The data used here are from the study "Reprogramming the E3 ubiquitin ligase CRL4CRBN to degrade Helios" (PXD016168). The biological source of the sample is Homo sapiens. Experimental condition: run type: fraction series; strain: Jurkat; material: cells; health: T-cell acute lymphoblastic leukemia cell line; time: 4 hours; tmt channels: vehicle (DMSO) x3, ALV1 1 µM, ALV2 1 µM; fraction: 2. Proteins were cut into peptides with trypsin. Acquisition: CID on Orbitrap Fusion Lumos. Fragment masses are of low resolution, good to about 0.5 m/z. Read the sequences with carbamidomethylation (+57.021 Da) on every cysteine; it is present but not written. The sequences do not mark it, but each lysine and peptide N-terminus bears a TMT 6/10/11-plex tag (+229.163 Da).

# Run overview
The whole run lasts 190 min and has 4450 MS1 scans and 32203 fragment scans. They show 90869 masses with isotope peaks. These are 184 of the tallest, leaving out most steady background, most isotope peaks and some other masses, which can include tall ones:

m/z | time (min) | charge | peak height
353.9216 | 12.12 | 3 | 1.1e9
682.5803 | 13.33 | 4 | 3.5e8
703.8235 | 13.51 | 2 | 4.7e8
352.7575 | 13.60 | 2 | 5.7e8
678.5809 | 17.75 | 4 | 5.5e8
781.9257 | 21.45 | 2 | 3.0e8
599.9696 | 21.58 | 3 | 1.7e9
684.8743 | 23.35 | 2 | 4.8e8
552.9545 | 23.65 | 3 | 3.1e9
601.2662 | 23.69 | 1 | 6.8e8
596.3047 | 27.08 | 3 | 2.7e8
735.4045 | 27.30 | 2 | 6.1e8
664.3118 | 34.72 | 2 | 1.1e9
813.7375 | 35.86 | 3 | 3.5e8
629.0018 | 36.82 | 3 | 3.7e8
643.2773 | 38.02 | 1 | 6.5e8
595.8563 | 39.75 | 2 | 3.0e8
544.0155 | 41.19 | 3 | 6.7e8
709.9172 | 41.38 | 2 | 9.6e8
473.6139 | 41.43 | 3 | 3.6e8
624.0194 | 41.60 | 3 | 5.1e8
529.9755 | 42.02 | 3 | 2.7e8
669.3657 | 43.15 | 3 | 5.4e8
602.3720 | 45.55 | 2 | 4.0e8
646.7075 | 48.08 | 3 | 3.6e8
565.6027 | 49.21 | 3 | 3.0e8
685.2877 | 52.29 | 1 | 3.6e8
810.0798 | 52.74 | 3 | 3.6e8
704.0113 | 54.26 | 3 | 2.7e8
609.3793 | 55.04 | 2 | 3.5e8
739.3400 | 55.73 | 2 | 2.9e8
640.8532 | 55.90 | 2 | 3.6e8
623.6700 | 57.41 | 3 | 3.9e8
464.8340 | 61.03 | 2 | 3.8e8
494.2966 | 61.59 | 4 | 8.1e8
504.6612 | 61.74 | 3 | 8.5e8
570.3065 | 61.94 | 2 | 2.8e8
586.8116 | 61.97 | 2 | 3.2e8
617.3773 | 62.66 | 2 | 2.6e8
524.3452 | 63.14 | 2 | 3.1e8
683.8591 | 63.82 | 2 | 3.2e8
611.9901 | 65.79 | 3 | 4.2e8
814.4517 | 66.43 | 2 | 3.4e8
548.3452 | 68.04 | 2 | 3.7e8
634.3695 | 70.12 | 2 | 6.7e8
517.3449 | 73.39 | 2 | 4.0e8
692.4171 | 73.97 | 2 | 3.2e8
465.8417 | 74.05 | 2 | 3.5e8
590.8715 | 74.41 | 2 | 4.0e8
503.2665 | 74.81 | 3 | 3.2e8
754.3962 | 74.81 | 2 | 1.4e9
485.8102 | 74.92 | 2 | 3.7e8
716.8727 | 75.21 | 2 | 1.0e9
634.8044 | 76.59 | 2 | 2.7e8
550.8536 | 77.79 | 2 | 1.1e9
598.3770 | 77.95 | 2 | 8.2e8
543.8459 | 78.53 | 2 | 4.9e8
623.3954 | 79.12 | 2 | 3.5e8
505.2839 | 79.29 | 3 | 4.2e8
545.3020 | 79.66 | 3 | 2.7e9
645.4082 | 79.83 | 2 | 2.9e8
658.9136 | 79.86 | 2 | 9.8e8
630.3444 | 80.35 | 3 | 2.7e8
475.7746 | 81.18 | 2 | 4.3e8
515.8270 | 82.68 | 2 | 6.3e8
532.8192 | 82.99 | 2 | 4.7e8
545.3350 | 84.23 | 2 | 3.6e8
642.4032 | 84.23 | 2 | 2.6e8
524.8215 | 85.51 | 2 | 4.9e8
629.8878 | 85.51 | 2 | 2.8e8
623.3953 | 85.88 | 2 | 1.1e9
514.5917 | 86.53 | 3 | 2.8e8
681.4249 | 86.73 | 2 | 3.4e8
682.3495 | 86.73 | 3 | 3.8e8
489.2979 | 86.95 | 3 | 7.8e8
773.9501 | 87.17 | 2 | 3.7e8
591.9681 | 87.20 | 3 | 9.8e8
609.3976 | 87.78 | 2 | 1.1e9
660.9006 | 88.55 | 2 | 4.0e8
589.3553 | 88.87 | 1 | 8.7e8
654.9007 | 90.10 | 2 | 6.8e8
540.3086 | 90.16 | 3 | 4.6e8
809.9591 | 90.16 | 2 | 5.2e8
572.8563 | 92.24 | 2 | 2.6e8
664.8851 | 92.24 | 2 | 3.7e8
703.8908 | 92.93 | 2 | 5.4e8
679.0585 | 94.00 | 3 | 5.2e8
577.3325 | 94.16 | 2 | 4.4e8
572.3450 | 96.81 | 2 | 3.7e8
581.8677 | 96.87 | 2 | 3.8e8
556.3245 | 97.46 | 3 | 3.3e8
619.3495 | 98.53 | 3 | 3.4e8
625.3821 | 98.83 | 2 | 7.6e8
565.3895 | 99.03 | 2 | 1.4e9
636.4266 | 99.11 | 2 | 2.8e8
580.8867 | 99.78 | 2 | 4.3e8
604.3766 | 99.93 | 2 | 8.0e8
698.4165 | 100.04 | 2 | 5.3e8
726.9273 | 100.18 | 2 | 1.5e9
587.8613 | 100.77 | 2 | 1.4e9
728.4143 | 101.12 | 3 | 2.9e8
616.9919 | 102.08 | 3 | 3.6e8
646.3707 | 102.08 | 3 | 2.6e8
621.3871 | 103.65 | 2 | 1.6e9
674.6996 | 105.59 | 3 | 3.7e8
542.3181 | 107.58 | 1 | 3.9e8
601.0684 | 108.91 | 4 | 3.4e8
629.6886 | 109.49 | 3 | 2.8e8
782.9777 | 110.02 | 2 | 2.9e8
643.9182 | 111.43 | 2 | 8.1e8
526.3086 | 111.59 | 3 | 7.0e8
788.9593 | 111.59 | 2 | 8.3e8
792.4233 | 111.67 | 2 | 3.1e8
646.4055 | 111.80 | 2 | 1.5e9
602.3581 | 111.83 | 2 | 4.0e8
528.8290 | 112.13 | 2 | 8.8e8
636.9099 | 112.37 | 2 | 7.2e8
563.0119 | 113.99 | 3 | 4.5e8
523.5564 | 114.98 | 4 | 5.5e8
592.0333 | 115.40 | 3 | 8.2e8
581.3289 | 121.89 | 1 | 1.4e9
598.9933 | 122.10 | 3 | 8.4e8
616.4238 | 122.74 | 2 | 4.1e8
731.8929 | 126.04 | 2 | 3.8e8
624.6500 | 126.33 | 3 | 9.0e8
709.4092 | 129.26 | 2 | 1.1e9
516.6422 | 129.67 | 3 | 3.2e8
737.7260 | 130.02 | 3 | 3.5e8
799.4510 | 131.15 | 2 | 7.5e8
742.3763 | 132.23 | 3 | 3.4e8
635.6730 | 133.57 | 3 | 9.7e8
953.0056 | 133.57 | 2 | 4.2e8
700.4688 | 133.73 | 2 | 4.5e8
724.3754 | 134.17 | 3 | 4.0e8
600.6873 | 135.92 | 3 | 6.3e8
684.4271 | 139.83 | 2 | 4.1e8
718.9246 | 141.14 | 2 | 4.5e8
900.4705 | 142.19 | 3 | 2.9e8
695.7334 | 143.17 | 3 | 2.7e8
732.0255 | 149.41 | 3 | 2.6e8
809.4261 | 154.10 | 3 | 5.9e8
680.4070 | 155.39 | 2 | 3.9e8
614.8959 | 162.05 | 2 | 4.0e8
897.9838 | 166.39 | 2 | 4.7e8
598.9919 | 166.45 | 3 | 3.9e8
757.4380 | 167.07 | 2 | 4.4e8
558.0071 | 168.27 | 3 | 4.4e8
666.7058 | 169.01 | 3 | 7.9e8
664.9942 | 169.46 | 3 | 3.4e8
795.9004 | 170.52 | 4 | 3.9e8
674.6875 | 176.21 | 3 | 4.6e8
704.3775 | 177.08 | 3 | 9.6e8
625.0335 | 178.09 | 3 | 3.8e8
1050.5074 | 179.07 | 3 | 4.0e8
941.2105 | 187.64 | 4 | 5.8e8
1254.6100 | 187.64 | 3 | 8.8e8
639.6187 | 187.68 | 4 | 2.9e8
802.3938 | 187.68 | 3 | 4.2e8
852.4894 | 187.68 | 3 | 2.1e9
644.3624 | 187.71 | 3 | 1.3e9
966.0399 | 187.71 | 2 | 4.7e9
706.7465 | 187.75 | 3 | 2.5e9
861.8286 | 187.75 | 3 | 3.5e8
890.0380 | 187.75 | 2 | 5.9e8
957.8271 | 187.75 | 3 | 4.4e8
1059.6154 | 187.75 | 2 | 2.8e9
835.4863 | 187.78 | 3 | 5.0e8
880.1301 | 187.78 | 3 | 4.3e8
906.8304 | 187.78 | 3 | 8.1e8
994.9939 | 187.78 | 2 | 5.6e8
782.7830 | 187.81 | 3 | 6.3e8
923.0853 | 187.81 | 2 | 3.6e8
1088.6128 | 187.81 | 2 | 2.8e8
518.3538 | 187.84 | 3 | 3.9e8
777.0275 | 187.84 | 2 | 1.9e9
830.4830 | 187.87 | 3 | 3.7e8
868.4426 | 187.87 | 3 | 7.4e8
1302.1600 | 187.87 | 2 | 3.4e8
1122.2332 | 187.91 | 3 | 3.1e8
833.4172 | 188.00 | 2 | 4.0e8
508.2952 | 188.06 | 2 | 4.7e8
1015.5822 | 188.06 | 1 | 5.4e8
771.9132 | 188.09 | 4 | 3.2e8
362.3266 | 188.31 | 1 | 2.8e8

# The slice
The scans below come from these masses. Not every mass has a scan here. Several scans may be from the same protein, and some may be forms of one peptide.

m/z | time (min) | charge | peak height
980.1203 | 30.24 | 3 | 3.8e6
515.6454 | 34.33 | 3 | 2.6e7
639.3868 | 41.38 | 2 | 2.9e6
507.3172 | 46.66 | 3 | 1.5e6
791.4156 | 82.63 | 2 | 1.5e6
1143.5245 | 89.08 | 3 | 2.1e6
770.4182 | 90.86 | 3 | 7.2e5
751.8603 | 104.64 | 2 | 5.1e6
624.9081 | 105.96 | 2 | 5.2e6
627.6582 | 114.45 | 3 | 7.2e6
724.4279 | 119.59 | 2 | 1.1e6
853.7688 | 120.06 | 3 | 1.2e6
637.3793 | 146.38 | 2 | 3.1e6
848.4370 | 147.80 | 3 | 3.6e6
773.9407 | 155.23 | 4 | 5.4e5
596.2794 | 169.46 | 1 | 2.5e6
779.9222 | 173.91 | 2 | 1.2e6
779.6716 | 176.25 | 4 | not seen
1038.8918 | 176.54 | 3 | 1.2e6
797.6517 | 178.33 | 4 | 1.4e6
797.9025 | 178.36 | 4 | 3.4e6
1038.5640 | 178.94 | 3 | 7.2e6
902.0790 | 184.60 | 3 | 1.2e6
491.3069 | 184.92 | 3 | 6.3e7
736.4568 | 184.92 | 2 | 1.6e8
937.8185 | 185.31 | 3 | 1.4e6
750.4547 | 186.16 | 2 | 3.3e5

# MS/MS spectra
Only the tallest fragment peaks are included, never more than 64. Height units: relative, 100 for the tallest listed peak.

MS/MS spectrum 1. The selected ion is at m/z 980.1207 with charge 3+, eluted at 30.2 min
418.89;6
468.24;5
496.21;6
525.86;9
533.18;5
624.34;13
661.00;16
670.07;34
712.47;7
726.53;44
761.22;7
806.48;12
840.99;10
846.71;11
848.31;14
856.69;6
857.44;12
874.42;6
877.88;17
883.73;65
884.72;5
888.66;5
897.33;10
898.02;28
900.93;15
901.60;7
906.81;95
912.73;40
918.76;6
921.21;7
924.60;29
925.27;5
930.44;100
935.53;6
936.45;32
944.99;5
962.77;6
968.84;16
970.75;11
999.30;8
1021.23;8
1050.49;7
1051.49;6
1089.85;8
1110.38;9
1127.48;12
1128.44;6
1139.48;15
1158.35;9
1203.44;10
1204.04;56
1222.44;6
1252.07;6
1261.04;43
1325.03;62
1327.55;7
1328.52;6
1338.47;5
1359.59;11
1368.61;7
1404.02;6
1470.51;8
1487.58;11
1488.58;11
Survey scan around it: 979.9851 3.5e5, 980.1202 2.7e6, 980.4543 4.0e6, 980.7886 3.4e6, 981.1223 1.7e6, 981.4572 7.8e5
Identified fragments: 533.18 -> y5 | 761.22 -> y7 | 999.30 -> y9 | 1127.48 -> y10 | 1327.55 -> y12 | 1487.58 -> y13 | 901.60 -> y16^2 | 944.99 -> y17^2 | 1158.35 -> y21^2 | 496.21 -> b2 | 624.34 -> b3 | 935.53 -> b6 | 1050.49 -> b7 | 525.86 -> b7^2 | 1338.47 -> b10 | 670.07 -> b10^2 | 726.53 -> b11^2 | 806.48 -> b12^2 | 906.81 -> b14^2 | 970.75 -> b15^2 | 1021.23 -> b16^2 | 1089.85 -> b17^2 | 1139.48 -> b18^2 | 1204.04 -> b19^2 | 1261.04 -> b20^2 | 840.99 -> b20^3 | 1325.03 -> b21^2 | 883.73 -> b21^3 | 912.73 -> b22^3 | 1110.38 -> y10-17 | 1470.51 -> y13-17 | 897.33 -> b14-18^2 | 848.31 -> b13-17^2 or b13-18^2 | 1359.59 -> b22-17^2 or b22-18^2 | 1051.49 -> b7 M+1 | 1128.44 -> y10 M+1 | 1328.52 -> y12 M+1 | 1488.58 -> y13 M+1
Matches:
- EHQPDVDSSNICTVQTHVENQSAN - 99%
From: Protein SCAF11 (SCAF11, Q99590)

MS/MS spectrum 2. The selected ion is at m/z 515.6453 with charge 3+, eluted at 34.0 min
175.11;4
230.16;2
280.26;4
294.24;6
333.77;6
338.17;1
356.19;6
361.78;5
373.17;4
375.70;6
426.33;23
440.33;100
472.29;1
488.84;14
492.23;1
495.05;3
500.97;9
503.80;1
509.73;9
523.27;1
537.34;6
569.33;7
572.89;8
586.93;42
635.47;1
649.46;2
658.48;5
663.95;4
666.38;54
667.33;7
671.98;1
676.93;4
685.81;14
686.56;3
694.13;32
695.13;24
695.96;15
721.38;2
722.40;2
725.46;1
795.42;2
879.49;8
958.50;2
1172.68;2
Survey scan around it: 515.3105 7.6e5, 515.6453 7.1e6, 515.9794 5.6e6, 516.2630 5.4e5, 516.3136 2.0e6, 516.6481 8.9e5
Identified fragments: 175.11 -> y1 | 373.17 -> y3 | 472.29 -> y4 | 569.33 -> y5 | 666.38 -> y6 | 333.77 -> y6^2 | 795.42 -> y7 | 958.50 -> y8 | 294.24 -> b1^2 | 375.70 -> b2^2 | 879.49 -> b3 | 440.33 -> b3^2 | 488.84 -> b4^2 | 537.34 -> b5^2 | 1172.68 -> b6 | 586.93 -> b6^2 | 685.81 -> b8^2 | 356.19 -> y3-17 | 676.93 -> b8-18^2 | 722.40 -> a2 | 509.73 -> precursor-18^3 | 667.33 -> y6 M+1
Matches:
- KYEPPVPTR - 99%
From: 26S proteasome regulatory subunit 4 (PSMC1, P62191)

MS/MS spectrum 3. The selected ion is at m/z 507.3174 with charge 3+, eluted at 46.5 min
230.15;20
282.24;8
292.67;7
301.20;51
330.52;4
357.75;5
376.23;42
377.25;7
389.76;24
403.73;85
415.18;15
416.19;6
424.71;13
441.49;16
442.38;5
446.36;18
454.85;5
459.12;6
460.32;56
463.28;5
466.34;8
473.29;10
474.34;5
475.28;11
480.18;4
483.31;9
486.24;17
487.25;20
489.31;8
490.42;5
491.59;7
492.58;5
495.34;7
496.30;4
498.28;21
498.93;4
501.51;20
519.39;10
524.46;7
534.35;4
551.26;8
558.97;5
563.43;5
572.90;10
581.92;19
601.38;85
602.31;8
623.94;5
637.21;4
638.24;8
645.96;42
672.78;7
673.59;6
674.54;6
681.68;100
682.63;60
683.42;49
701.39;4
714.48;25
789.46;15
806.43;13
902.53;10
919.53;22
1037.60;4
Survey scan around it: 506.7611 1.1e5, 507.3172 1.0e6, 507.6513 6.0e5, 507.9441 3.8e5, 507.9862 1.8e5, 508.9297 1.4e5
Identified fragments: 376.23 -> y1 | 601.38 -> y3 | 301.20 -> y3^2 | 714.48 -> y4 | 357.75 -> y4^2 | 1037.60 -> y7 | 519.39 -> y7^2 | 483.31 -> b2 | 806.43 -> b5 | 403.73 -> b5^2 | 919.53 -> b6 | 460.32 -> b6^2 | 572.90 -> b8^2 | 486.24 -> y2-18 | 487.25 -> y2-17 | 466.34 -> b2-17 | 563.43 -> b3-17 | 789.46 -> b5-17 | 902.53 -> b6-17 | 501.51 -> precursor-18^3 | 377.25 -> y1 M+1 | 602.31 -> y3 M+1
Matches:
- PRPPELPQK - 98%
From: WD repeat domain-containing protein 83 (WDR83, Q9BRX9)

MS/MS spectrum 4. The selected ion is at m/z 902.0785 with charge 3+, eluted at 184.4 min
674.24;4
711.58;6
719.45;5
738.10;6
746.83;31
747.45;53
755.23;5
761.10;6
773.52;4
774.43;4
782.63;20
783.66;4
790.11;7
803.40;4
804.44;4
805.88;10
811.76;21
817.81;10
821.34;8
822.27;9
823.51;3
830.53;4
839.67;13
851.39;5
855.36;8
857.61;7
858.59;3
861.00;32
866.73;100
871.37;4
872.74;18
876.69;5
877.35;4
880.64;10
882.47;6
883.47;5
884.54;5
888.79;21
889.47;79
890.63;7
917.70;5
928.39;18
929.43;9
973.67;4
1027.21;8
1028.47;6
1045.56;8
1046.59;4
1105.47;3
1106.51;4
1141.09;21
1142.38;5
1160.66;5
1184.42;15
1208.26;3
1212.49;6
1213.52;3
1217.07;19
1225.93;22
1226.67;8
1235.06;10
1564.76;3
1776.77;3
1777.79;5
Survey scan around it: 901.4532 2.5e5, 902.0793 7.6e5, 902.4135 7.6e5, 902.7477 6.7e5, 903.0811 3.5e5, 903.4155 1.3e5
Identified fragments: 871.37 -> y7 | 928.39 -> y8 | 1027.21 -> y9 | 1212.49 -> y11 | 882.47 -> b5 | 1045.56 -> b6 | 746.83 -> b10^2 | 782.63 -> b11^2 | 839.67 -> b12^2 | 1776.77 -> b13 | 888.79 -> b13^2 | 1184.42 -> b18^2 | 821.34 -> y15-18^2 | 1142.38 -> b7-18 | 1225.93 -> b19-18^2 or b19-17^2 | 929.43 -> y8 M+1 | 1046.59 -> b6 M+1 | 1213.52 -> y11 M+1
Matches:
- VYINYYDM(ox)NAANVGW(diox)NNSTFA - 35%
From: Macrophage migration inhibitory factor (MIF, P14174), if the peptide is right

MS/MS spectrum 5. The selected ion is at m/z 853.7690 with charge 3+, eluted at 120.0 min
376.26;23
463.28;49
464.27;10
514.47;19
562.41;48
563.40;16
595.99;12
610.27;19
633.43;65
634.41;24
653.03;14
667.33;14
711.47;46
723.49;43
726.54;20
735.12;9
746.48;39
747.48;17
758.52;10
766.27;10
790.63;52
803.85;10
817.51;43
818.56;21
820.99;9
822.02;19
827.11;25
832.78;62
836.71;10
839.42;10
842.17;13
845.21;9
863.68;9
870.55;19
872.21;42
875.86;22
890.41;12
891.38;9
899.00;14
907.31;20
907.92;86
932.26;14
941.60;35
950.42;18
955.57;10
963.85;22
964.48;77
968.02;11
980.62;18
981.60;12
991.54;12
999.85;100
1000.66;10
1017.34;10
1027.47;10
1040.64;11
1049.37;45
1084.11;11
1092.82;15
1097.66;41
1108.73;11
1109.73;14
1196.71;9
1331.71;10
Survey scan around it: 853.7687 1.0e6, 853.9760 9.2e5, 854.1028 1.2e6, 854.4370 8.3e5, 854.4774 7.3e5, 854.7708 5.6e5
Identified fragments: 376.26 -> y1 | 463.28 -> y2 | 562.41 -> y3 | 633.43 -> y4 | 746.48 -> y5 | 817.51 -> y6 | 980.62 -> y7 | 1108.73 -> y8 | 890.41 -> b5 | 1027.47 -> b6 | 514.47 -> b6^2 | 653.03 -> b8^2 | 726.54 -> b9^2 | 790.63 -> b10^2 | 872.21 -> b11^2 | 907.31 -> b12^2 | 963.85 -> b13^2 | 999.85 -> b14^2 | 1049.37 -> b15^2 | 1092.82 -> b16^2 | 464.27 -> y2 M+1 | 563.40 -> y3 M+1 | 634.41 -> y4 M+1 | 747.48 -> y5 M+1 | 818.56 -> y6 M+1 | 981.60 -> y7 M+1
Matches:
- LCSWNHYNM(ox)QYALAVSK - 99%
From: Periodic tryptophan protein 2 homolog (PWP2, Q15269)

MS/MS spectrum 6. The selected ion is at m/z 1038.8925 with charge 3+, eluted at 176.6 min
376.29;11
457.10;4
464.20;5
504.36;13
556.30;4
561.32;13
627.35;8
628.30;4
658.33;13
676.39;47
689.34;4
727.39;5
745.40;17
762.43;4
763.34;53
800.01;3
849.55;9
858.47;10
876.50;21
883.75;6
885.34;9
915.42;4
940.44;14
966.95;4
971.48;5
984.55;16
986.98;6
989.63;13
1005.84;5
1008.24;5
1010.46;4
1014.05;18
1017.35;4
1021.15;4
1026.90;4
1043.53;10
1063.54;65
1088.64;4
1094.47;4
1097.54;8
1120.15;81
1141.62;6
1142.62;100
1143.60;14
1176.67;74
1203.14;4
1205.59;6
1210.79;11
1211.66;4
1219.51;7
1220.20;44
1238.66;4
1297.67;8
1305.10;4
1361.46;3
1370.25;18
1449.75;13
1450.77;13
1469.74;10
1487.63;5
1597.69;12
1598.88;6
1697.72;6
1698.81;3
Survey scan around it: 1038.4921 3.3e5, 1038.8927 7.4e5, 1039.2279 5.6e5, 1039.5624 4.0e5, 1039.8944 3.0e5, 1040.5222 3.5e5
Identified fragments: 376.29 -> y1 | 504.36 -> y2 | 561.32 -> y3 | 676.39 -> y4 | 763.34 -> y5 | 876.50 -> y6 | 989.63 -> y7 | 1088.64 -> y8 | 986.98 -> y16^2 | 915.42 -> b6 | 1043.53 -> b7 | 1142.62 -> b8 | 1469.74 -> b11 | 800.01 -> b12^2 | 1697.72 -> b13 | 849.55 -> b13^2 | 1014.05 -> b16^2 | 1063.54 -> b17^2 | 1120.15 -> b18^2 | 1176.67 -> b19^2 | 1220.20 -> b20^2 | 1370.25 -> b23^2 | 745.40 -> y5-18 | 858.47 -> y6-18 | 940.44 -> b15-18^2 | 658.33 -> y4-18 or a4 | 1143.60 -> b8 M+1 | 1698.81 -> b13 M+1
Matches:
- AQQETQQVPTEEVSLEVLLSN(deam)GQK - 99%
From: Sorting nexin-17 (SNX17, Q15036)

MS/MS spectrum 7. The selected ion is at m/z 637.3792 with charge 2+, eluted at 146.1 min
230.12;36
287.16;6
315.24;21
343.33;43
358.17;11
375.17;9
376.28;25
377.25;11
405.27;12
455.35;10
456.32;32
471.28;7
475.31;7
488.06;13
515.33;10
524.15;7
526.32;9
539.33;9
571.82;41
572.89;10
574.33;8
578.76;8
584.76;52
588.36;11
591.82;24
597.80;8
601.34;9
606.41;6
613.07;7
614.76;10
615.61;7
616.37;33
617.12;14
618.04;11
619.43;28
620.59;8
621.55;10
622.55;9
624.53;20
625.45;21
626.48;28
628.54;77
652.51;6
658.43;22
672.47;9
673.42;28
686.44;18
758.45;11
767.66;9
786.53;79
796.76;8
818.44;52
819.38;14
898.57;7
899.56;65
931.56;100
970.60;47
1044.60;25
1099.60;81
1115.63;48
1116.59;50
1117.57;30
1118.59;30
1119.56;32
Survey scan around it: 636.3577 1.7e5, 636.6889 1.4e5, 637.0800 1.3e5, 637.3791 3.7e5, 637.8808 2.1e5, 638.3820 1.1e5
Identified fragments: 375.17 -> y3 | 601.34 -> y5 | 658.43 -> y6 | 818.44 -> y7 | 931.56 -> y8 | 343.33 -> b1 | 456.32 -> b2 | 616.37 -> b3 | 673.42 -> b4 | 786.53 -> b5 | 899.56 -> b6 | 970.60 -> b7 | 1099.60 -> b8 | 287.16 -> y2-17 | 358.17 -> y3-17 | 471.28 -> y4-17 | 315.24 -> a1 | 588.36 -> a3 | 758.45 -> a5 | 628.54 -> precursor-18^2 | 819.38 -> y7 M+1
Matches:
- LLCGLLAER - 99%
From: Macrophage migration inhibitory factor (MIF, P14174)

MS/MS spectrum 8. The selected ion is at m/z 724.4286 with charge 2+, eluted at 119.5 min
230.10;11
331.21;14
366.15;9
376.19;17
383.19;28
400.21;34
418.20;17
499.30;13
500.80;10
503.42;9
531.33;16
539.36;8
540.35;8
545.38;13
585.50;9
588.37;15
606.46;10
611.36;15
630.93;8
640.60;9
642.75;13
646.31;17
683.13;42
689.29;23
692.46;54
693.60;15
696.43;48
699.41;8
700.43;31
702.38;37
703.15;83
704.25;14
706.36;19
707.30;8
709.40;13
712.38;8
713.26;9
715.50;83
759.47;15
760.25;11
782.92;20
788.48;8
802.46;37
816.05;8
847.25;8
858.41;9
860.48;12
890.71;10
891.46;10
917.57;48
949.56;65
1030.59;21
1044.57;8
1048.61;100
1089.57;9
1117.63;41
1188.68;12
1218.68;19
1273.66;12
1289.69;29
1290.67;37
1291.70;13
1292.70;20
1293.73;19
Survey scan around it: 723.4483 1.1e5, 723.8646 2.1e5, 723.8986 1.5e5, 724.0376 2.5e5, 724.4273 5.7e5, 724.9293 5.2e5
Identified fragments: 400.21 -> y3 | 499.30 -> y4 | 646.31 -> y5 | 759.47 -> y6 | 860.48 -> y7 | 917.57 -> y8 | 1030.59 -> y9 | 1117.63 -> y10 | 331.21 -> b1 | 418.20 -> b2 | 531.33 -> b3 | 588.37 -> b4 | 689.29 -> b5 | 802.46 -> b6 | 949.56 -> b7 | 1048.61 -> b8 | 1273.66 -> b10 | 383.19 -> y3-17 | 503.42 -> a3 | 715.50 -> precursor-18^2
Matches:
- TSLGTLFVPQR - 99%
From: Transcription factor E2F8 (E2F8, A0AVK6)

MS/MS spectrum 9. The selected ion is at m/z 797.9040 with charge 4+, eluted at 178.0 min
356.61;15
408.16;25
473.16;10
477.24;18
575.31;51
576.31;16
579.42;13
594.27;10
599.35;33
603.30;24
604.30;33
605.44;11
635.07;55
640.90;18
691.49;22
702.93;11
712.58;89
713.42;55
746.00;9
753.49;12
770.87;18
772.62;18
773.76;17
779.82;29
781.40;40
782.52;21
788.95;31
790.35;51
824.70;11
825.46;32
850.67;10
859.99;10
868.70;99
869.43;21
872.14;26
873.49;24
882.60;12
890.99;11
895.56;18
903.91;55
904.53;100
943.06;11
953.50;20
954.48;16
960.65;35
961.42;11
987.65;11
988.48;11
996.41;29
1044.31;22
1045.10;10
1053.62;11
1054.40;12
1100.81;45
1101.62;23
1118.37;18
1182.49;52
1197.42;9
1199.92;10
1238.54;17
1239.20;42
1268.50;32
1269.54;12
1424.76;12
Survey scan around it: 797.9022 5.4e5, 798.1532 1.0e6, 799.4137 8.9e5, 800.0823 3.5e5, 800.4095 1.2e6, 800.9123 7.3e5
Identified fragments: 575.31 -> y6 | 825.46 -> y8 | 988.48 -> y9 | 1101.62 -> y10 | 1424.76 -> y13 | 781.40 -> y14^2 | 868.70 -> y16^2 | 579.42 -> y16^3 | 903.91 -> y17^2 | 603.30 -> y17^3 | 960.65 -> y18^2 | 640.90 -> y18^3 | 996.41 -> y19^2 | 1053.62 -> y20^2 | 702.93 -> y20^3 | 1118.37 -> y21^2 | 746.00 -> y21^3 | 1199.92 -> y22^2 | 473.16 -> b2 | 604.30 -> b3 | 790.35 -> b4 | 953.50 -> b5 | 1197.42 -> b7 | 1268.50 -> b8 | 691.49 -> b9^2 | 882.60 -> b13^2 | 987.65 -> b15^2 | 1044.31 -> b16^2 | 1100.81 -> b17^2 | 1182.49 -> b18^2 | 1238.54 -> b19^2 | 772.62 -> y14-18^2 | 873.49 -> b13-18^2 | 605.44 -> b3 M+1 | 954.48 -> b5 M+1 | 1269.54 -> b8 M+1
Matches:
- DQMWYEDALASSHPIILYLHGNAGTR at M+1 - 99%
From: Lysophosphatidylserine lipase ABHD12 (ABHD12, Q8N2K0)

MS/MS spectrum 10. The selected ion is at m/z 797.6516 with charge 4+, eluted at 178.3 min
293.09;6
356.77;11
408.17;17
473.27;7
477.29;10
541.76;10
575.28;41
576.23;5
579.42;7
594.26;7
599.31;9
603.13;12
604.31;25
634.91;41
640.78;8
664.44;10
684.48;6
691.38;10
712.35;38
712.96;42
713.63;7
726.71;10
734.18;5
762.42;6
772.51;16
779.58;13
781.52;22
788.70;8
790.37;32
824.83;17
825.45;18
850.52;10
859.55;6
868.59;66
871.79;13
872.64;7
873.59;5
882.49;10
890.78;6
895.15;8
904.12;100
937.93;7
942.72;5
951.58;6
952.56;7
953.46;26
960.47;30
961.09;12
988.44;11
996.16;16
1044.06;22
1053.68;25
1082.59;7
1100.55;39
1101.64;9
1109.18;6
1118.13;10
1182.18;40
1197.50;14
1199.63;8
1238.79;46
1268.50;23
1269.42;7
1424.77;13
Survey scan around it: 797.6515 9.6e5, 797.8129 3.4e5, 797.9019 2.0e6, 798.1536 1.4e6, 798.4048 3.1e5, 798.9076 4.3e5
Identified fragments: 575.28 -> y6 | 712.35 -> y7 | 356.77 -> y7^2 | 825.45 -> y8 | 988.44 -> y9 | 1424.77 -> y13 | 712.96 -> y13^2 | 781.52 -> y14^2 | 824.83 -> y15^2 | 868.59 -> y16^2 | 579.42 -> y16^3 | 904.12 -> y17^2 | 603.13 -> y17^3 | 960.47 -> y18^2 | 640.78 -> y18^3 | 996.16 -> y19^2 | 1053.68 -> y20^2 | 1118.13 -> y21^2 | 1199.63 -> y22^2 | 473.27 -> b2 | 604.31 -> b3 | 790.37 -> b4 | 953.46 -> b5 | 477.29 -> b5^2 | 1082.59 -> b6 | 541.76 -> b6^2 | 1197.50 -> b7 | 1268.50 -> b8 | 691.38 -> b9^2 | 882.49 -> b13^2 | 1044.06 -> b16^2 | 1100.55 -> b17^2 | 1182.18 -> b18^2 | 1238.79 -> b19^2 | 871.79 -> b20^3 | 890.78 -> b21^3 | 859.55 -> y16-18^2 | 895.15 -> y17-18^2 | 951.58 -> y18-18^2 | 1109.18 -> y21-18^2 | 762.42 -> a4 | 634.91 -> b8^2 or y18-18^3 | 664.44 -> y12^2 or y19^3 | 1269.42 -> b8 M+1
Matches:
- DQMWYEDALASSHPIILYLHGNAGTR - 99%
From: Lysophosphatidylserine lipase ABHD12 (ABHD12, Q8N2K0)

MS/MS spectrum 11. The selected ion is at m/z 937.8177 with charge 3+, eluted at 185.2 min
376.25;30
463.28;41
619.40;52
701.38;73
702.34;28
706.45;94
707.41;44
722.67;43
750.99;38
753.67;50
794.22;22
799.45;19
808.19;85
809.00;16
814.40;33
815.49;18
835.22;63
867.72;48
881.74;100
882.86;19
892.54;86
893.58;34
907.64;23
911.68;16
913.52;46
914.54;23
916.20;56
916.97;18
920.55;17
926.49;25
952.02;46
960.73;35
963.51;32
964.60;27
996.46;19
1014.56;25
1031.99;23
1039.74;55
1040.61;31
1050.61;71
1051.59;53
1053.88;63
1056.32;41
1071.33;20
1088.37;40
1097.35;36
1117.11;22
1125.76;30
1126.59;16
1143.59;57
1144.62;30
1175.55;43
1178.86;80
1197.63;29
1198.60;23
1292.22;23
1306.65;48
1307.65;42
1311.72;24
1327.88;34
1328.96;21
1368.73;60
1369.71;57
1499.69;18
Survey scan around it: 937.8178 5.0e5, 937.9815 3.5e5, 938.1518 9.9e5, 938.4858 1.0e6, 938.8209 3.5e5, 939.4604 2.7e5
Identified fragments: 376.25 -> y1 | 463.28 -> y2 | 619.40 -> y4 | 706.45 -> y5 | 892.54 -> y6 | 963.51 -> y7 | 1050.61 -> y8 | 1197.63 -> y9 | 1311.72 -> y10 | 1368.73 -> y11 | 753.67 -> y12^2 | 835.22 -> y13^2 | 1056.32 -> y17^2 | 701.38 -> b4 | 814.40 -> b5 | 913.52 -> b6 | 1014.56 -> b7 | 1143.59 -> b8 | 1306.65 -> b9 | 722.67 -> b10^2 | 750.99 -> b11^2 | 808.19 -> b12^2 | 881.74 -> b13^2 | 960.73 -> b15^2 | 1053.88 -> b16^2 | 1097.35 -> b17^2 | 1125.76 -> b18^2 | 1175.55 -> b19^2 | 702.34 -> b4 M+1 | 707.41 -> y5 M+1 | 815.49 -> b5 M+1 | 893.58 -> y6 M+1 | 914.54 -> b6 M+1 | 1051.59 -> y8 M+1 | 1144.62 -> b8 M+1 | 1198.60 -> y9 M+1 | 1307.65 -> b9 M+1 | 1369.71 -> y11 M+1
Matches:
- NLEDLVTEYHGNFSAWSGVSK - 99%
From: Cytokine receptor common subunit gamma (IL2RG, P31785)

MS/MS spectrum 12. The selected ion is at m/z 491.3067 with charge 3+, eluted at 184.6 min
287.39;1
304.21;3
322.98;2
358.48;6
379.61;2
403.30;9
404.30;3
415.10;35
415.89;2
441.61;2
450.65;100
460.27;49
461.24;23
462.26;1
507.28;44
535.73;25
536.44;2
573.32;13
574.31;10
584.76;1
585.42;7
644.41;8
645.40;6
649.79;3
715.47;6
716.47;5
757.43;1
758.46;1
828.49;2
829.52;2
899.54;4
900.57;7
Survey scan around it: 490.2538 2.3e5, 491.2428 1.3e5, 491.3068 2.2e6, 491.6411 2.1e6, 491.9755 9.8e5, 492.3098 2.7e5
Identified fragments: 304.21 -> y2 | 403.30 -> y3 | 460.27 -> y4 | 573.32 -> y5 | 757.43 -> y7 | 715.47 -> b5 | 899.54 -> b7 | 450.65 -> b7^2 | 507.28 -> b8^2 | 535.73 -> b9^2 | 415.10 -> y8^2 or b6^2
Matches:
- LSTIALALGVER - 99%
From: Serine/threonine-protein phosphatase 2A 65 kDa regulatory subunit A alpha isoform (PPP2R1A, P30153) (or a close relative)

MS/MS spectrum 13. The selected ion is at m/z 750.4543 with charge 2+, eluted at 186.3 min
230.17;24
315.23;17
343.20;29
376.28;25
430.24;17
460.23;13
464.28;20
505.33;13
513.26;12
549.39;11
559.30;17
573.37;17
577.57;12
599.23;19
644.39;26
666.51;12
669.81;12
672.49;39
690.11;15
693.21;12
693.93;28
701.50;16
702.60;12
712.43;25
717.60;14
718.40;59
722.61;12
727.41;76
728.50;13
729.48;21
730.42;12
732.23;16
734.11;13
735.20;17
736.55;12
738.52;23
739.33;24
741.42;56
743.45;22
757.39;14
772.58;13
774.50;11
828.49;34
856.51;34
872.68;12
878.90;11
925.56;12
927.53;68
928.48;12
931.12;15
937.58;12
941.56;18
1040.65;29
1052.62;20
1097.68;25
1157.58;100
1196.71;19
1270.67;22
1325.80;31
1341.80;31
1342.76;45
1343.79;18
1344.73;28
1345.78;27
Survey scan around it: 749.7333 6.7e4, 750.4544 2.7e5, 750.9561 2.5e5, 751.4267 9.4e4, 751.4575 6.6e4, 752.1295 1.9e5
Against scan 12, the neutral mass is about 28.00 Da heavier. The peaks in common include that scan's y4, y5 and y7. Moved by the same mass: scan 12's b5 to 743.45, b7 to 927.53.
Identified fragments: 460.23 -> y4 | 573.37 -> y5 | 644.39 -> y6 | 757.39 -> y7 | 828.49 -> y8 | 941.56 -> y9 | 1157.58 -> y11 | 343.20 -> b1 | 430.24 -> b2 | 559.30 -> b3 | 672.49 -> b4 | 743.45 -> b5 | 856.51 -> b6 | 927.53 -> b7 | 1040.65 -> b8 | 1097.68 -> b9 | 1196.71 -> b10 | 1325.80 -> b11 | 1052.62 -> y10-18 | 315.23 -> a1 | 741.42 -> precursor-18^2 | 928.48 -> b7 M+1
Matches:
- LST(fo)IALALGVER - 75%
- LS(fo)TIALALGVER - 15%
The peaks do not settle the modification site.
From: Serine/threonine-protein phosphatase 2A 65 kDa regulatory subunit A alpha isoform (PPP2R1A, P30153) (or a close relative)

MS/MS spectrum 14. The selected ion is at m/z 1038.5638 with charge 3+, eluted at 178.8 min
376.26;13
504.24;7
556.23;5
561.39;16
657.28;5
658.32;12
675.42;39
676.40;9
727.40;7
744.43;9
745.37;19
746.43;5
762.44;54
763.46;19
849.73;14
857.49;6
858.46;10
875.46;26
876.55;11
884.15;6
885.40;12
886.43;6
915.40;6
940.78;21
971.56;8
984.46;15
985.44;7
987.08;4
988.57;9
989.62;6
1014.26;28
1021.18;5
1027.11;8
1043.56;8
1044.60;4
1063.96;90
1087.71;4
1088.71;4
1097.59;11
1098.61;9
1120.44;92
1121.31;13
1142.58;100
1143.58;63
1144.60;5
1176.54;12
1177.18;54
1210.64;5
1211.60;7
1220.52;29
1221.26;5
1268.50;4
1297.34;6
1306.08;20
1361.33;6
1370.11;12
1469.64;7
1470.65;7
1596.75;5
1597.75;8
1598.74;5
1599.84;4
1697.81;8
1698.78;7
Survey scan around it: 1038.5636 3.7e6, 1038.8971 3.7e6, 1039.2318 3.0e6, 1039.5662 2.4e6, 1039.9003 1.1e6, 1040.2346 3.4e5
Compared with scan 6, this peptide measures about 0.99 Da lighter. Recurring here: scan 6's b17^2, b18^2, b19^2, b20^2, b23^2, y1, y2 and y3.
Identified fragments: 376.26 -> y1 | 504.24 -> y2 | 561.39 -> y3 | 675.42 -> y4 | 762.44 -> y5 | 875.46 -> y6 | 988.57 -> y7 | 1087.71 -> y8 | 915.40 -> b6 | 1043.56 -> b7 | 1142.58 -> b8 | 1469.64 -> b11 | 1697.81 -> b13 | 849.73 -> b13^2 | 1014.26 -> b16^2 | 1063.96 -> b17^2 | 1120.44 -> b18^2 | 1176.54 -> b19^2 | 1220.52 -> b20^2 | 1306.08 -> b22^2 | 1370.11 -> b23^2 | 744.43 -> y5-18 | 745.37 -> y5-17 | 857.49 -> y6-18 | 858.46 -> y6-17 | 971.56 -> y7-17 | 1027.11 -> y17-18^2 | 884.15 -> b14-18^2 | 658.32 -> y4-17 or a4 | 676.40 -> y4 M+1 | 746.43 -> y5-17 M+1 | 763.46 -> y5 M+1 | 876.55 -> y6 M+1 | 989.62 -> y7 M+1 | 1044.60 -> b7 M+1 | 1143.58 -> b8 M+1 | 1470.65 -> b11 M+1 | 1698.78 -> b13 M+1
Matches:
- AQQETQQVPTEEVSLEVLLSNGQK - 99%
From: Sorting nexin-17 (SNX17, Q15036)

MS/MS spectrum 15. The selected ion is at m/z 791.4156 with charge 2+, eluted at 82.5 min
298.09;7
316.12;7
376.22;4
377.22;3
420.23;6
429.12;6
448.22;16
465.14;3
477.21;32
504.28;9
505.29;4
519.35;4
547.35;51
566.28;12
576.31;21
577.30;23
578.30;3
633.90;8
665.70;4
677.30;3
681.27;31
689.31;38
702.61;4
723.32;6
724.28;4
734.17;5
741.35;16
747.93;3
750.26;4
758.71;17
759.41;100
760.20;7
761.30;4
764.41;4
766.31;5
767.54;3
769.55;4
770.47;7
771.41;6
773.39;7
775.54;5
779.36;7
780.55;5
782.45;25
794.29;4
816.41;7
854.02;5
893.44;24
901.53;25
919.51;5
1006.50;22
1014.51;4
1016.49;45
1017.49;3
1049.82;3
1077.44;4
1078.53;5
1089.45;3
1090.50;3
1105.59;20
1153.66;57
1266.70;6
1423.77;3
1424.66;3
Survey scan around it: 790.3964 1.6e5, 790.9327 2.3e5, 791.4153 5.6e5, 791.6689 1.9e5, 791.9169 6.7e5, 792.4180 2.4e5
Identified fragments: nothing assigned
Matches: unassigned

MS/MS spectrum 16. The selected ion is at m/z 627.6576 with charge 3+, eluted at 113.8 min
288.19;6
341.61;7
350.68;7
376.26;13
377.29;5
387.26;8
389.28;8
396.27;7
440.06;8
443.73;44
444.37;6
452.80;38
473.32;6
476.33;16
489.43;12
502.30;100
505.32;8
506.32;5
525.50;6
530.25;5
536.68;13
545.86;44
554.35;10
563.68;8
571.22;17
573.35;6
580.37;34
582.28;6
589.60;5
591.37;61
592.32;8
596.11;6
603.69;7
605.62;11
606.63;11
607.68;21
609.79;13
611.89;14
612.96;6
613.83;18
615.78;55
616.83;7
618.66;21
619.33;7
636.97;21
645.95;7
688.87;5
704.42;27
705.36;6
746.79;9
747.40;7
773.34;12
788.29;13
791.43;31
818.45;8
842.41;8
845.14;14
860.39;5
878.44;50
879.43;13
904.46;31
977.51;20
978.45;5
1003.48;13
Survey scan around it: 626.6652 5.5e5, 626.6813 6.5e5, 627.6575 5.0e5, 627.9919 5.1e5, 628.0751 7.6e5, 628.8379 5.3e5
Identified fragments: 288.19 -> y2 | 389.28 -> y3 | 476.33 -> y4 | 591.37 -> y5 | 704.42 -> y6 | 791.43 -> y7 | 878.44 -> y8 | 977.51 -> y9 | 489.43 -> y9^2 | 530.25 -> b3 | 904.46 -> b6 | 452.80 -> b6^2 | 1003.48 -> b7 | 645.95 -> b10^2 | 746.79 -> b12^2 | 573.35 -> y5-18 | 773.34 -> b5-18 | 580.37 -> b9-18^2 | 636.97 -> b10-18^2 | 845.14 -> b14-18^2 | 502.30 -> a3 or b7^2 | 545.86 -> y10^2 or b8^2 | 592.32 -> y5 M+1 | 705.36 -> y6 M+1 | 879.43 -> y8 M+1 | 978.45 -> y9 M+1
Matches:
- DGQCTLVSSLDSTLR - 99%
From: WD repeat domain-containing protein 83 (WDR83, Q9BRX9)

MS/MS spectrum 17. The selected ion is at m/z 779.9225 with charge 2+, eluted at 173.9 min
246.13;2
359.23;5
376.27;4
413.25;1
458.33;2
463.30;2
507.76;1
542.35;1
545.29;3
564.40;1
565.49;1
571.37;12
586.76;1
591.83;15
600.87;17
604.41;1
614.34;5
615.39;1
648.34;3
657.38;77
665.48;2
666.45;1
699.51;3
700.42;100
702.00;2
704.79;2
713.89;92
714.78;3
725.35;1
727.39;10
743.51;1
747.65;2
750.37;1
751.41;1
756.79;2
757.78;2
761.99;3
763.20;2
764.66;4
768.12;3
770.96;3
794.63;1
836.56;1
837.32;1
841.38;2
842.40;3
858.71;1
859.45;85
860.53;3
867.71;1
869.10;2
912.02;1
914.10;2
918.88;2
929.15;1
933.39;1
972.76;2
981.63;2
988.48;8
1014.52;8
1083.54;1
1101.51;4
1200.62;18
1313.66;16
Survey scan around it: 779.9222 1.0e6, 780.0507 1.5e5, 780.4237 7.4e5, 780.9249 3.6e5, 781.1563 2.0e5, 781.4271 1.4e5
Identified fragments: 246.13 -> y2 | 359.23 -> y3 | 545.29 -> y5 | 859.45 -> y8 | 988.48 -> y9 | 571.37 -> b3 | 700.42 -> b4 | 1014.52 -> b7 | 1200.62 -> b9 | 1313.66 -> b10 | 842.40 -> y8-17 | 770.96 -> precursor-18^2 | 860.53 -> y8 M+1
Matches:
- DLLEPGCSVLLN - 99%
From: 26S proteasome regulatory subunit 4 (PSMC1, P62191)

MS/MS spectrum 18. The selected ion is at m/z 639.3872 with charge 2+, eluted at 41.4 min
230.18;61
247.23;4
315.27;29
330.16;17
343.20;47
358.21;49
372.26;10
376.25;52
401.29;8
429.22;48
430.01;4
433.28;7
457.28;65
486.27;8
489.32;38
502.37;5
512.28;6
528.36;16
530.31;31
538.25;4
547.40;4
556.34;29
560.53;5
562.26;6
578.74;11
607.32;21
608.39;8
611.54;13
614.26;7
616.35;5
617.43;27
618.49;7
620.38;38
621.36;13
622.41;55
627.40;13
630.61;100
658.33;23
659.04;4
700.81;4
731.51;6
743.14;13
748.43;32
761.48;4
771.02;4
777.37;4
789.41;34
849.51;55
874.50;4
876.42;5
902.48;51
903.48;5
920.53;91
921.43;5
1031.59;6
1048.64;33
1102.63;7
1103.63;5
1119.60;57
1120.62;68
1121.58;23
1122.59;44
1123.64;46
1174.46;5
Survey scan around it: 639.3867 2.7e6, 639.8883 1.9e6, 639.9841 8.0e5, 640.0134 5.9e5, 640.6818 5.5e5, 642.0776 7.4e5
Identified fragments: 376.25 -> y1 | 489.32 -> y2 | 620.38 -> y3 | 748.43 -> y4 | 849.51 -> y5 | 920.53 -> y6 | 358.21 -> b1 | 429.22 -> b2 | 530.31 -> b3 | 658.33 -> b4 | 789.41 -> b5 | 902.48 -> b6 | 731.51 -> y4-17 | 512.28 -> b3-18 | 330.16 -> a1 | 401.29 -> a2 | 502.37 -> a3 | 761.48 -> a5 | 874.50 -> a6 | 630.61 -> precursor-18^2 | 621.36 -> y3 M+1 | 921.43 -> y6 M+1
Matches:
- QATQMLK - 99%
From: Cytokine receptor common subunit gamma (IL2RG, P31785)

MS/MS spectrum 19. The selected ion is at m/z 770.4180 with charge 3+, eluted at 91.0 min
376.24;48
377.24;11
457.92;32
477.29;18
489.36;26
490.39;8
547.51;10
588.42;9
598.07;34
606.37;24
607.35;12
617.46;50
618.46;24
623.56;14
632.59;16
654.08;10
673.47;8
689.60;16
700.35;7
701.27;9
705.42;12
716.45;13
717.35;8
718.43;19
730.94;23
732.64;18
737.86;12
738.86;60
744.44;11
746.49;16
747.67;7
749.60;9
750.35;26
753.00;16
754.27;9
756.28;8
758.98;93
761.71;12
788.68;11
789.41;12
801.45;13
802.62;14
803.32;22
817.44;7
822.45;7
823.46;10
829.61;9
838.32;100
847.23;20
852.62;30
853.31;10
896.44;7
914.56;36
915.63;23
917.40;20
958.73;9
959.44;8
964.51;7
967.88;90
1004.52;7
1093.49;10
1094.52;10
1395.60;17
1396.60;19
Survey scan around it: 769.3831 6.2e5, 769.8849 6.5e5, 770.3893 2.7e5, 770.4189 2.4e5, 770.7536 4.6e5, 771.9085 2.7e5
Identified fragments: 376.24 -> y1 | 489.36 -> y2 | 617.46 -> y3 | 716.45 -> y4 | 817.44 -> y5 | 914.56 -> y6 | 457.92 -> y6^2 | 801.45 -> b5 | 964.51 -> b6 | 1093.49 -> b7 | 598.07 -> b8^2 | 1395.60 -> b10 | 847.23 -> b13^2 | 967.88 -> b15^2 | 896.44 -> y6-18 | 737.86 -> b11-18^2 | 673.47 -> y10^2 or b4 | 377.24 -> y1 M+1 | 490.39 -> y2 M+1 | 618.46 -> y3 M+1 | 717.35 -> y4 M+1 | 915.63 -> y6 M+1
Matches:
- NESLQYETSNPTVQLK - 99%
From: Ligand-dependent nuclear receptor corepressor-like protein (LCORL, Q8N3X6)

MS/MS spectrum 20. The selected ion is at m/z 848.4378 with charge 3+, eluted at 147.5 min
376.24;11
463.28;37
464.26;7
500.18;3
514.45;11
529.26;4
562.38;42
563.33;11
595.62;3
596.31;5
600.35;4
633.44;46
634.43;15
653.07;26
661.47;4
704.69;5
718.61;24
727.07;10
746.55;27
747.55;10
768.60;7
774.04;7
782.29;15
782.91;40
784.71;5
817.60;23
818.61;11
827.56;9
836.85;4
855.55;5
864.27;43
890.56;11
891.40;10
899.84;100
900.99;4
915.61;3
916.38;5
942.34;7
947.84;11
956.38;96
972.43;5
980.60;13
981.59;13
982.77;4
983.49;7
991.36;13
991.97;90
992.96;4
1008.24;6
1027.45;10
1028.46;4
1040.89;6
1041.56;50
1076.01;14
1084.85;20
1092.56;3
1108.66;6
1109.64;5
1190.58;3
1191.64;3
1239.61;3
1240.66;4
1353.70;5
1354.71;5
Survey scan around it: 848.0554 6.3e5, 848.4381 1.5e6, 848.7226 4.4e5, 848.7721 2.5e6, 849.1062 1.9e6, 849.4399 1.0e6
Compared with scan 5, this peptide measures about 15.99 Da lighter. Recurring here: scan 5's y1, y2, y3, y4, y5, y6, y7 and y8. Moved by the same mass, divided by the ion's charge: scan 5's b9^2 to 718.61, b10^2 to 782.29, b11^2 to 864.27, b14^2 to 991.36, b16^2 to 1084.85.
Identified fragments: 376.24 -> y1 | 463.28 -> y2 | 562.38 -> y3 | 633.44 -> y4 | 746.55 -> y5 | 817.60 -> y6 | 980.60 -> y7 | 1108.66 -> y8 | 1239.61 -> y9 | 1353.70 -> y10 | 827.56 -> y12^2 | 1027.45 -> b6 | 514.45 -> b6^2 | 1190.58 -> b7 | 653.07 -> b8^2 | 718.61 -> b9^2 | 782.29 -> b10^2 | 864.27 -> b11^2 | 899.84 -> b12^2 | 956.38 -> b13^2 | 991.36 -> b14^2 | 1084.85 -> b16^2 | 890.56 -> b12-18^2 or b5 | 464.26 -> y2 M+1 | 563.33 -> y3 M+1 | 634.43 -> y4 M+1 | 747.55 -> y5 M+1 | 818.61 -> y6 M+1 | 1028.46 -> b6 M+1 | 1109.64 -> y8 M+1
Matches:
- LCSWNHYNMQYALAVSK - 99%
From: Periodic tryptophan protein 2 homolog (PWP2, Q15269)

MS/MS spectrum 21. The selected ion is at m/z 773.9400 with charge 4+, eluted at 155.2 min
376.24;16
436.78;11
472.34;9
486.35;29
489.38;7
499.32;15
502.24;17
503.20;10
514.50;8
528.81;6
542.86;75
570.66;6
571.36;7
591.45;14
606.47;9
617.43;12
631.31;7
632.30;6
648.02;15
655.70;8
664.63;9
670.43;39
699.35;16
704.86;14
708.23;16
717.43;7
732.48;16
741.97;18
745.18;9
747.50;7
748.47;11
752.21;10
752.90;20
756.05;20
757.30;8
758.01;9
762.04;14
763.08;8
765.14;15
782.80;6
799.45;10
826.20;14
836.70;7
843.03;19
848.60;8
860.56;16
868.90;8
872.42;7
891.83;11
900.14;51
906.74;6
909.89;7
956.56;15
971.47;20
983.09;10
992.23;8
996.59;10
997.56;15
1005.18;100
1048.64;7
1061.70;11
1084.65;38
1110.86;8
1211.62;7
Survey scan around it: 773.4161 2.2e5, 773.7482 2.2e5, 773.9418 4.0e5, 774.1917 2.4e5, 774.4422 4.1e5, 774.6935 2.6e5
Identified fragments: 376.24 -> y1 | 489.38 -> y2 | 617.43 -> y3 | 732.48 -> y4 | 860.56 -> y5 | 997.56 -> y6 | 499.32 -> y6^2 | 1211.62 -> y8 | 606.47 -> y8^2 | 756.05 -> y11^2 | 799.45 -> y12^2 | 843.03 -> y13^2 | 900.14 -> y14^2 | 956.56 -> y15^2 | 1005.18 -> y16^2 | 670.43 -> y16^3 | 1061.70 -> y17^2 | 872.42 -> b5 | 436.78 -> b5^2 | 971.47 -> b6 | 486.35 -> b6^2 | 1084.65 -> b7 | 542.86 -> b7^2 | 591.45 -> b8^2 | 648.02 -> b9^2 | 704.86 -> b10^2 | 748.47 -> b11^2 | 848.60 -> b13^2 | 992.23 -> b16^2 | 1048.64 -> b17^2 | 472.34 -> y2-17 | 983.09 -> b16-18^2
Matches:
- RDEELVLPINSSLSVTLHQDQLK - 99%
From: Diphosphomevalonate decarboxylase (MVD, P53602)

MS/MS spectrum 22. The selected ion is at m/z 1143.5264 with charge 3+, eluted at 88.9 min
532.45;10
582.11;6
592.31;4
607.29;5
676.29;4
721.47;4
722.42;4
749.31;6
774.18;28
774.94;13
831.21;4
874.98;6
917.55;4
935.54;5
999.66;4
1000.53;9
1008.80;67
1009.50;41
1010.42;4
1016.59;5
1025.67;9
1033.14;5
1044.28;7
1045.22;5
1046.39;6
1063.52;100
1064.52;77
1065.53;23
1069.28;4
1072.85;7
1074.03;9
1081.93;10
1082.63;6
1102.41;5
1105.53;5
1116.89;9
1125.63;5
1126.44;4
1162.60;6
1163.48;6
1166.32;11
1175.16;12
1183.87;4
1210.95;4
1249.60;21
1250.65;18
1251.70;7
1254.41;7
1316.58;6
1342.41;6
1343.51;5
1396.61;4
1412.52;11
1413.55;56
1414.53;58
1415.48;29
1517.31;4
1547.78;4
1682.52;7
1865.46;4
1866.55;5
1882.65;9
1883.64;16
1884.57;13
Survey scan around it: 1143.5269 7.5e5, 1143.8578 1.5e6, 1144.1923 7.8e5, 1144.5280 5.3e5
Identified fragments: 592.31 -> y3 | 721.47 -> y4 | 1063.52 -> y8 | 532.45 -> y8^2 | 1162.60 -> y9 | 1249.60 -> y10 | 774.18 -> y13^2 | 831.21 -> y14^2 | 1008.80 -> y18^2 | 1044.28 -> y19^2 | 607.29 -> b3 | 1342.41 -> b10 | 1413.55 -> b11 | 1882.65 -> b16 | 999.66 -> y18-18^2 | 676.29 -> b4-18 | 1396.61 -> b11-17 | 1412.52 -> b12-98 | 1081.93 -> b19-18^2 or b19-17^2 | 1064.52 -> y8 M+1 | 1250.65 -> y10 M+1 | 1343.51 -> b10 M+1 | 1414.53 -> b11 M+1
Matches:
- S(ph)PISDNSGCDAPGNSNPSLSVPSSAESEK - 65%
- SPIS(ph)DNSGCDAPGNSNPSLSVPSSAESEK - 15%
- SPISDNS(ph)GCDAPGNSNPSLSVPSSAESEK - 5%
The peaks do not settle the modification site.
From: Protein SCAF11 (SCAF11, Q99590)

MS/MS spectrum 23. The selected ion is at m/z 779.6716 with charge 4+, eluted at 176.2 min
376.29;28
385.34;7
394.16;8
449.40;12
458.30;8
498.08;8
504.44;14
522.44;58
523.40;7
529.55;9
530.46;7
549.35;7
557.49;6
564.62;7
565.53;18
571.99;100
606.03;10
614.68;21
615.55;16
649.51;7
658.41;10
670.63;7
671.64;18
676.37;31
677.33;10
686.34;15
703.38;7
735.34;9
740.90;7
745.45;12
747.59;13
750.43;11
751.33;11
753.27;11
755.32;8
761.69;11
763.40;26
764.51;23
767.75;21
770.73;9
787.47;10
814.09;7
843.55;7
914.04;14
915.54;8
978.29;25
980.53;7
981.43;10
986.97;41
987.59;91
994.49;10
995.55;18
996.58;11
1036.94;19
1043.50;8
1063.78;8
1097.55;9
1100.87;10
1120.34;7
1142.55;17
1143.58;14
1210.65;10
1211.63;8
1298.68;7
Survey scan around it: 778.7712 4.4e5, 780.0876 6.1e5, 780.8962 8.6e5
Identified fragments: 376.29 -> y1 | 504.44 -> y2 | 676.37 -> y4 | 763.40 -> y5 | 986.97 -> y16^2 | 1036.94 -> y17^2 | 1100.87 -> y18^2 | 557.49 -> b3 | 686.34 -> b4 | 787.47 -> b5 | 394.16 -> b5^2 | 915.54 -> b6 | 1043.50 -> b7 | 522.44 -> b7^2 | 1142.55 -> b8 | 571.99 -> b8^2 | 1063.78 -> b17^2 | 1120.34 -> b18^2 | 745.45 -> y5-18 | 658.41 -> y4-18 or a4 | 677.33 -> y4 M+1 | 1143.58 -> b8 M+1
Matches:
- AQQETQQVPTEEVSLEVLLSN(deam)GQK at M+1 - 90%
From: Sorting nexin-17 (SNX17, Q15036)

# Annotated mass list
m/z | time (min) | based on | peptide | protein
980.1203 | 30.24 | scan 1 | EHQPDVDSSNICTVQTHVENQSAN | SCAF11
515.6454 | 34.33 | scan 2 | KYEPPVPTR | PSMC1
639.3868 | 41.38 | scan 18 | QATQMLK | IL2RG
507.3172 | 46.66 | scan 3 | PRPPELPQK | WDR83
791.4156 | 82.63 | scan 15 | unlabelled | -
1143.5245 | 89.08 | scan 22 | S(ph)PISDNSGCDAPGNSNPSLSVPSSAESEK (site uncertain) | SCAF11
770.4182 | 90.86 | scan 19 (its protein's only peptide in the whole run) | NESLQYETSNPTVQLK | LCORL (rests on one peptide)
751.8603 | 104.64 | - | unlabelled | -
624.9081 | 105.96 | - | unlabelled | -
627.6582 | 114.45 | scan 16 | DGQCTLVSSLDSTLR | WDR83
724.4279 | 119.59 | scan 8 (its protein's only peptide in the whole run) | TSLGTLFVPQR | E2F8 (rests on one peptide)
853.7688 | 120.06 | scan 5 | LCSWNHYNM(ox)QYALAVSK | PWP2
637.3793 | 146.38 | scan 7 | LLCGLLAER | MIF
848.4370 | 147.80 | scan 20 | LCSWNHYNMQYALAVSK | PWP2
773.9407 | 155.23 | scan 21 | RDEELVLPINSSLSVTLHQDQLK | MVD
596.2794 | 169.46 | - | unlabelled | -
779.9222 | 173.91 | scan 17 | DLLEPGCSVLLN | PSMC1
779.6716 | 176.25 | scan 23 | AQQETQQVPTEEVSLEVLLSN(deam)GQK at M+1 | SNX17
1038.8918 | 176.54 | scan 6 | AQQETQQVPTEEVSLEVLLSN(deam)GQK | SNX17
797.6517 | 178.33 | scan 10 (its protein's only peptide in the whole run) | DQMWYEDALASSHPIILYLHGNAGTR | ABHD12 (rests on one peptide)
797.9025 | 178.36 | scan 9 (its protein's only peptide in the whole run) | DQMWYEDALASSHPIILYLHGNAGTR at M+1 | ABHD12 (rests on one peptide)
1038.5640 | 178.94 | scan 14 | AQQETQQVPTEEVSLEVLLSNGQK | SNX17
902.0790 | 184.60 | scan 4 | VYINYYDM(ox)NAANVGW(diox)NNSTFA (only a guess) | MIF, if the peptide is right
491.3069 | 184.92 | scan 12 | LSTIALALGVER | PPP2R1A (or a close relative)
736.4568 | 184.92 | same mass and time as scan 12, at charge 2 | LSTIALALGVER | PPP2R1A (or a close relative)
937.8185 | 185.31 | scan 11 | NLEDLVTEYHGNFSAWSGVSK | IL2RG
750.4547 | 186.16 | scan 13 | LST(fo)IALALGVER (site uncertain) | PPP2R1A (or a close relative)

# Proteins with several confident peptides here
- Scans 1 and 22: 2 peptides of Protein SCAF11 (SCAF11, Q99590). These scans cover residues 338-366 and 422-445 of its 1463 residues.
- Scans 2 and 17: 2 peptides of 26S proteasome regulatory subunit 4 (PSMC1, P62191). These scans cover residues 24-32 and 142-153 of its 440 residues.
- Scans 3 and 16: 2 peptides of WD repeat domain-containing protein 83 (WDR83, Q9BRX9). These scans cover residues 8-16 and 202-216 of its 315 residues.
- Scans 11 and 18: 2 peptides of Cytokine receptor common subunit gamma (IL2RG, P31785). These scans cover residues 141-147 and 295-315 of its 369 residues.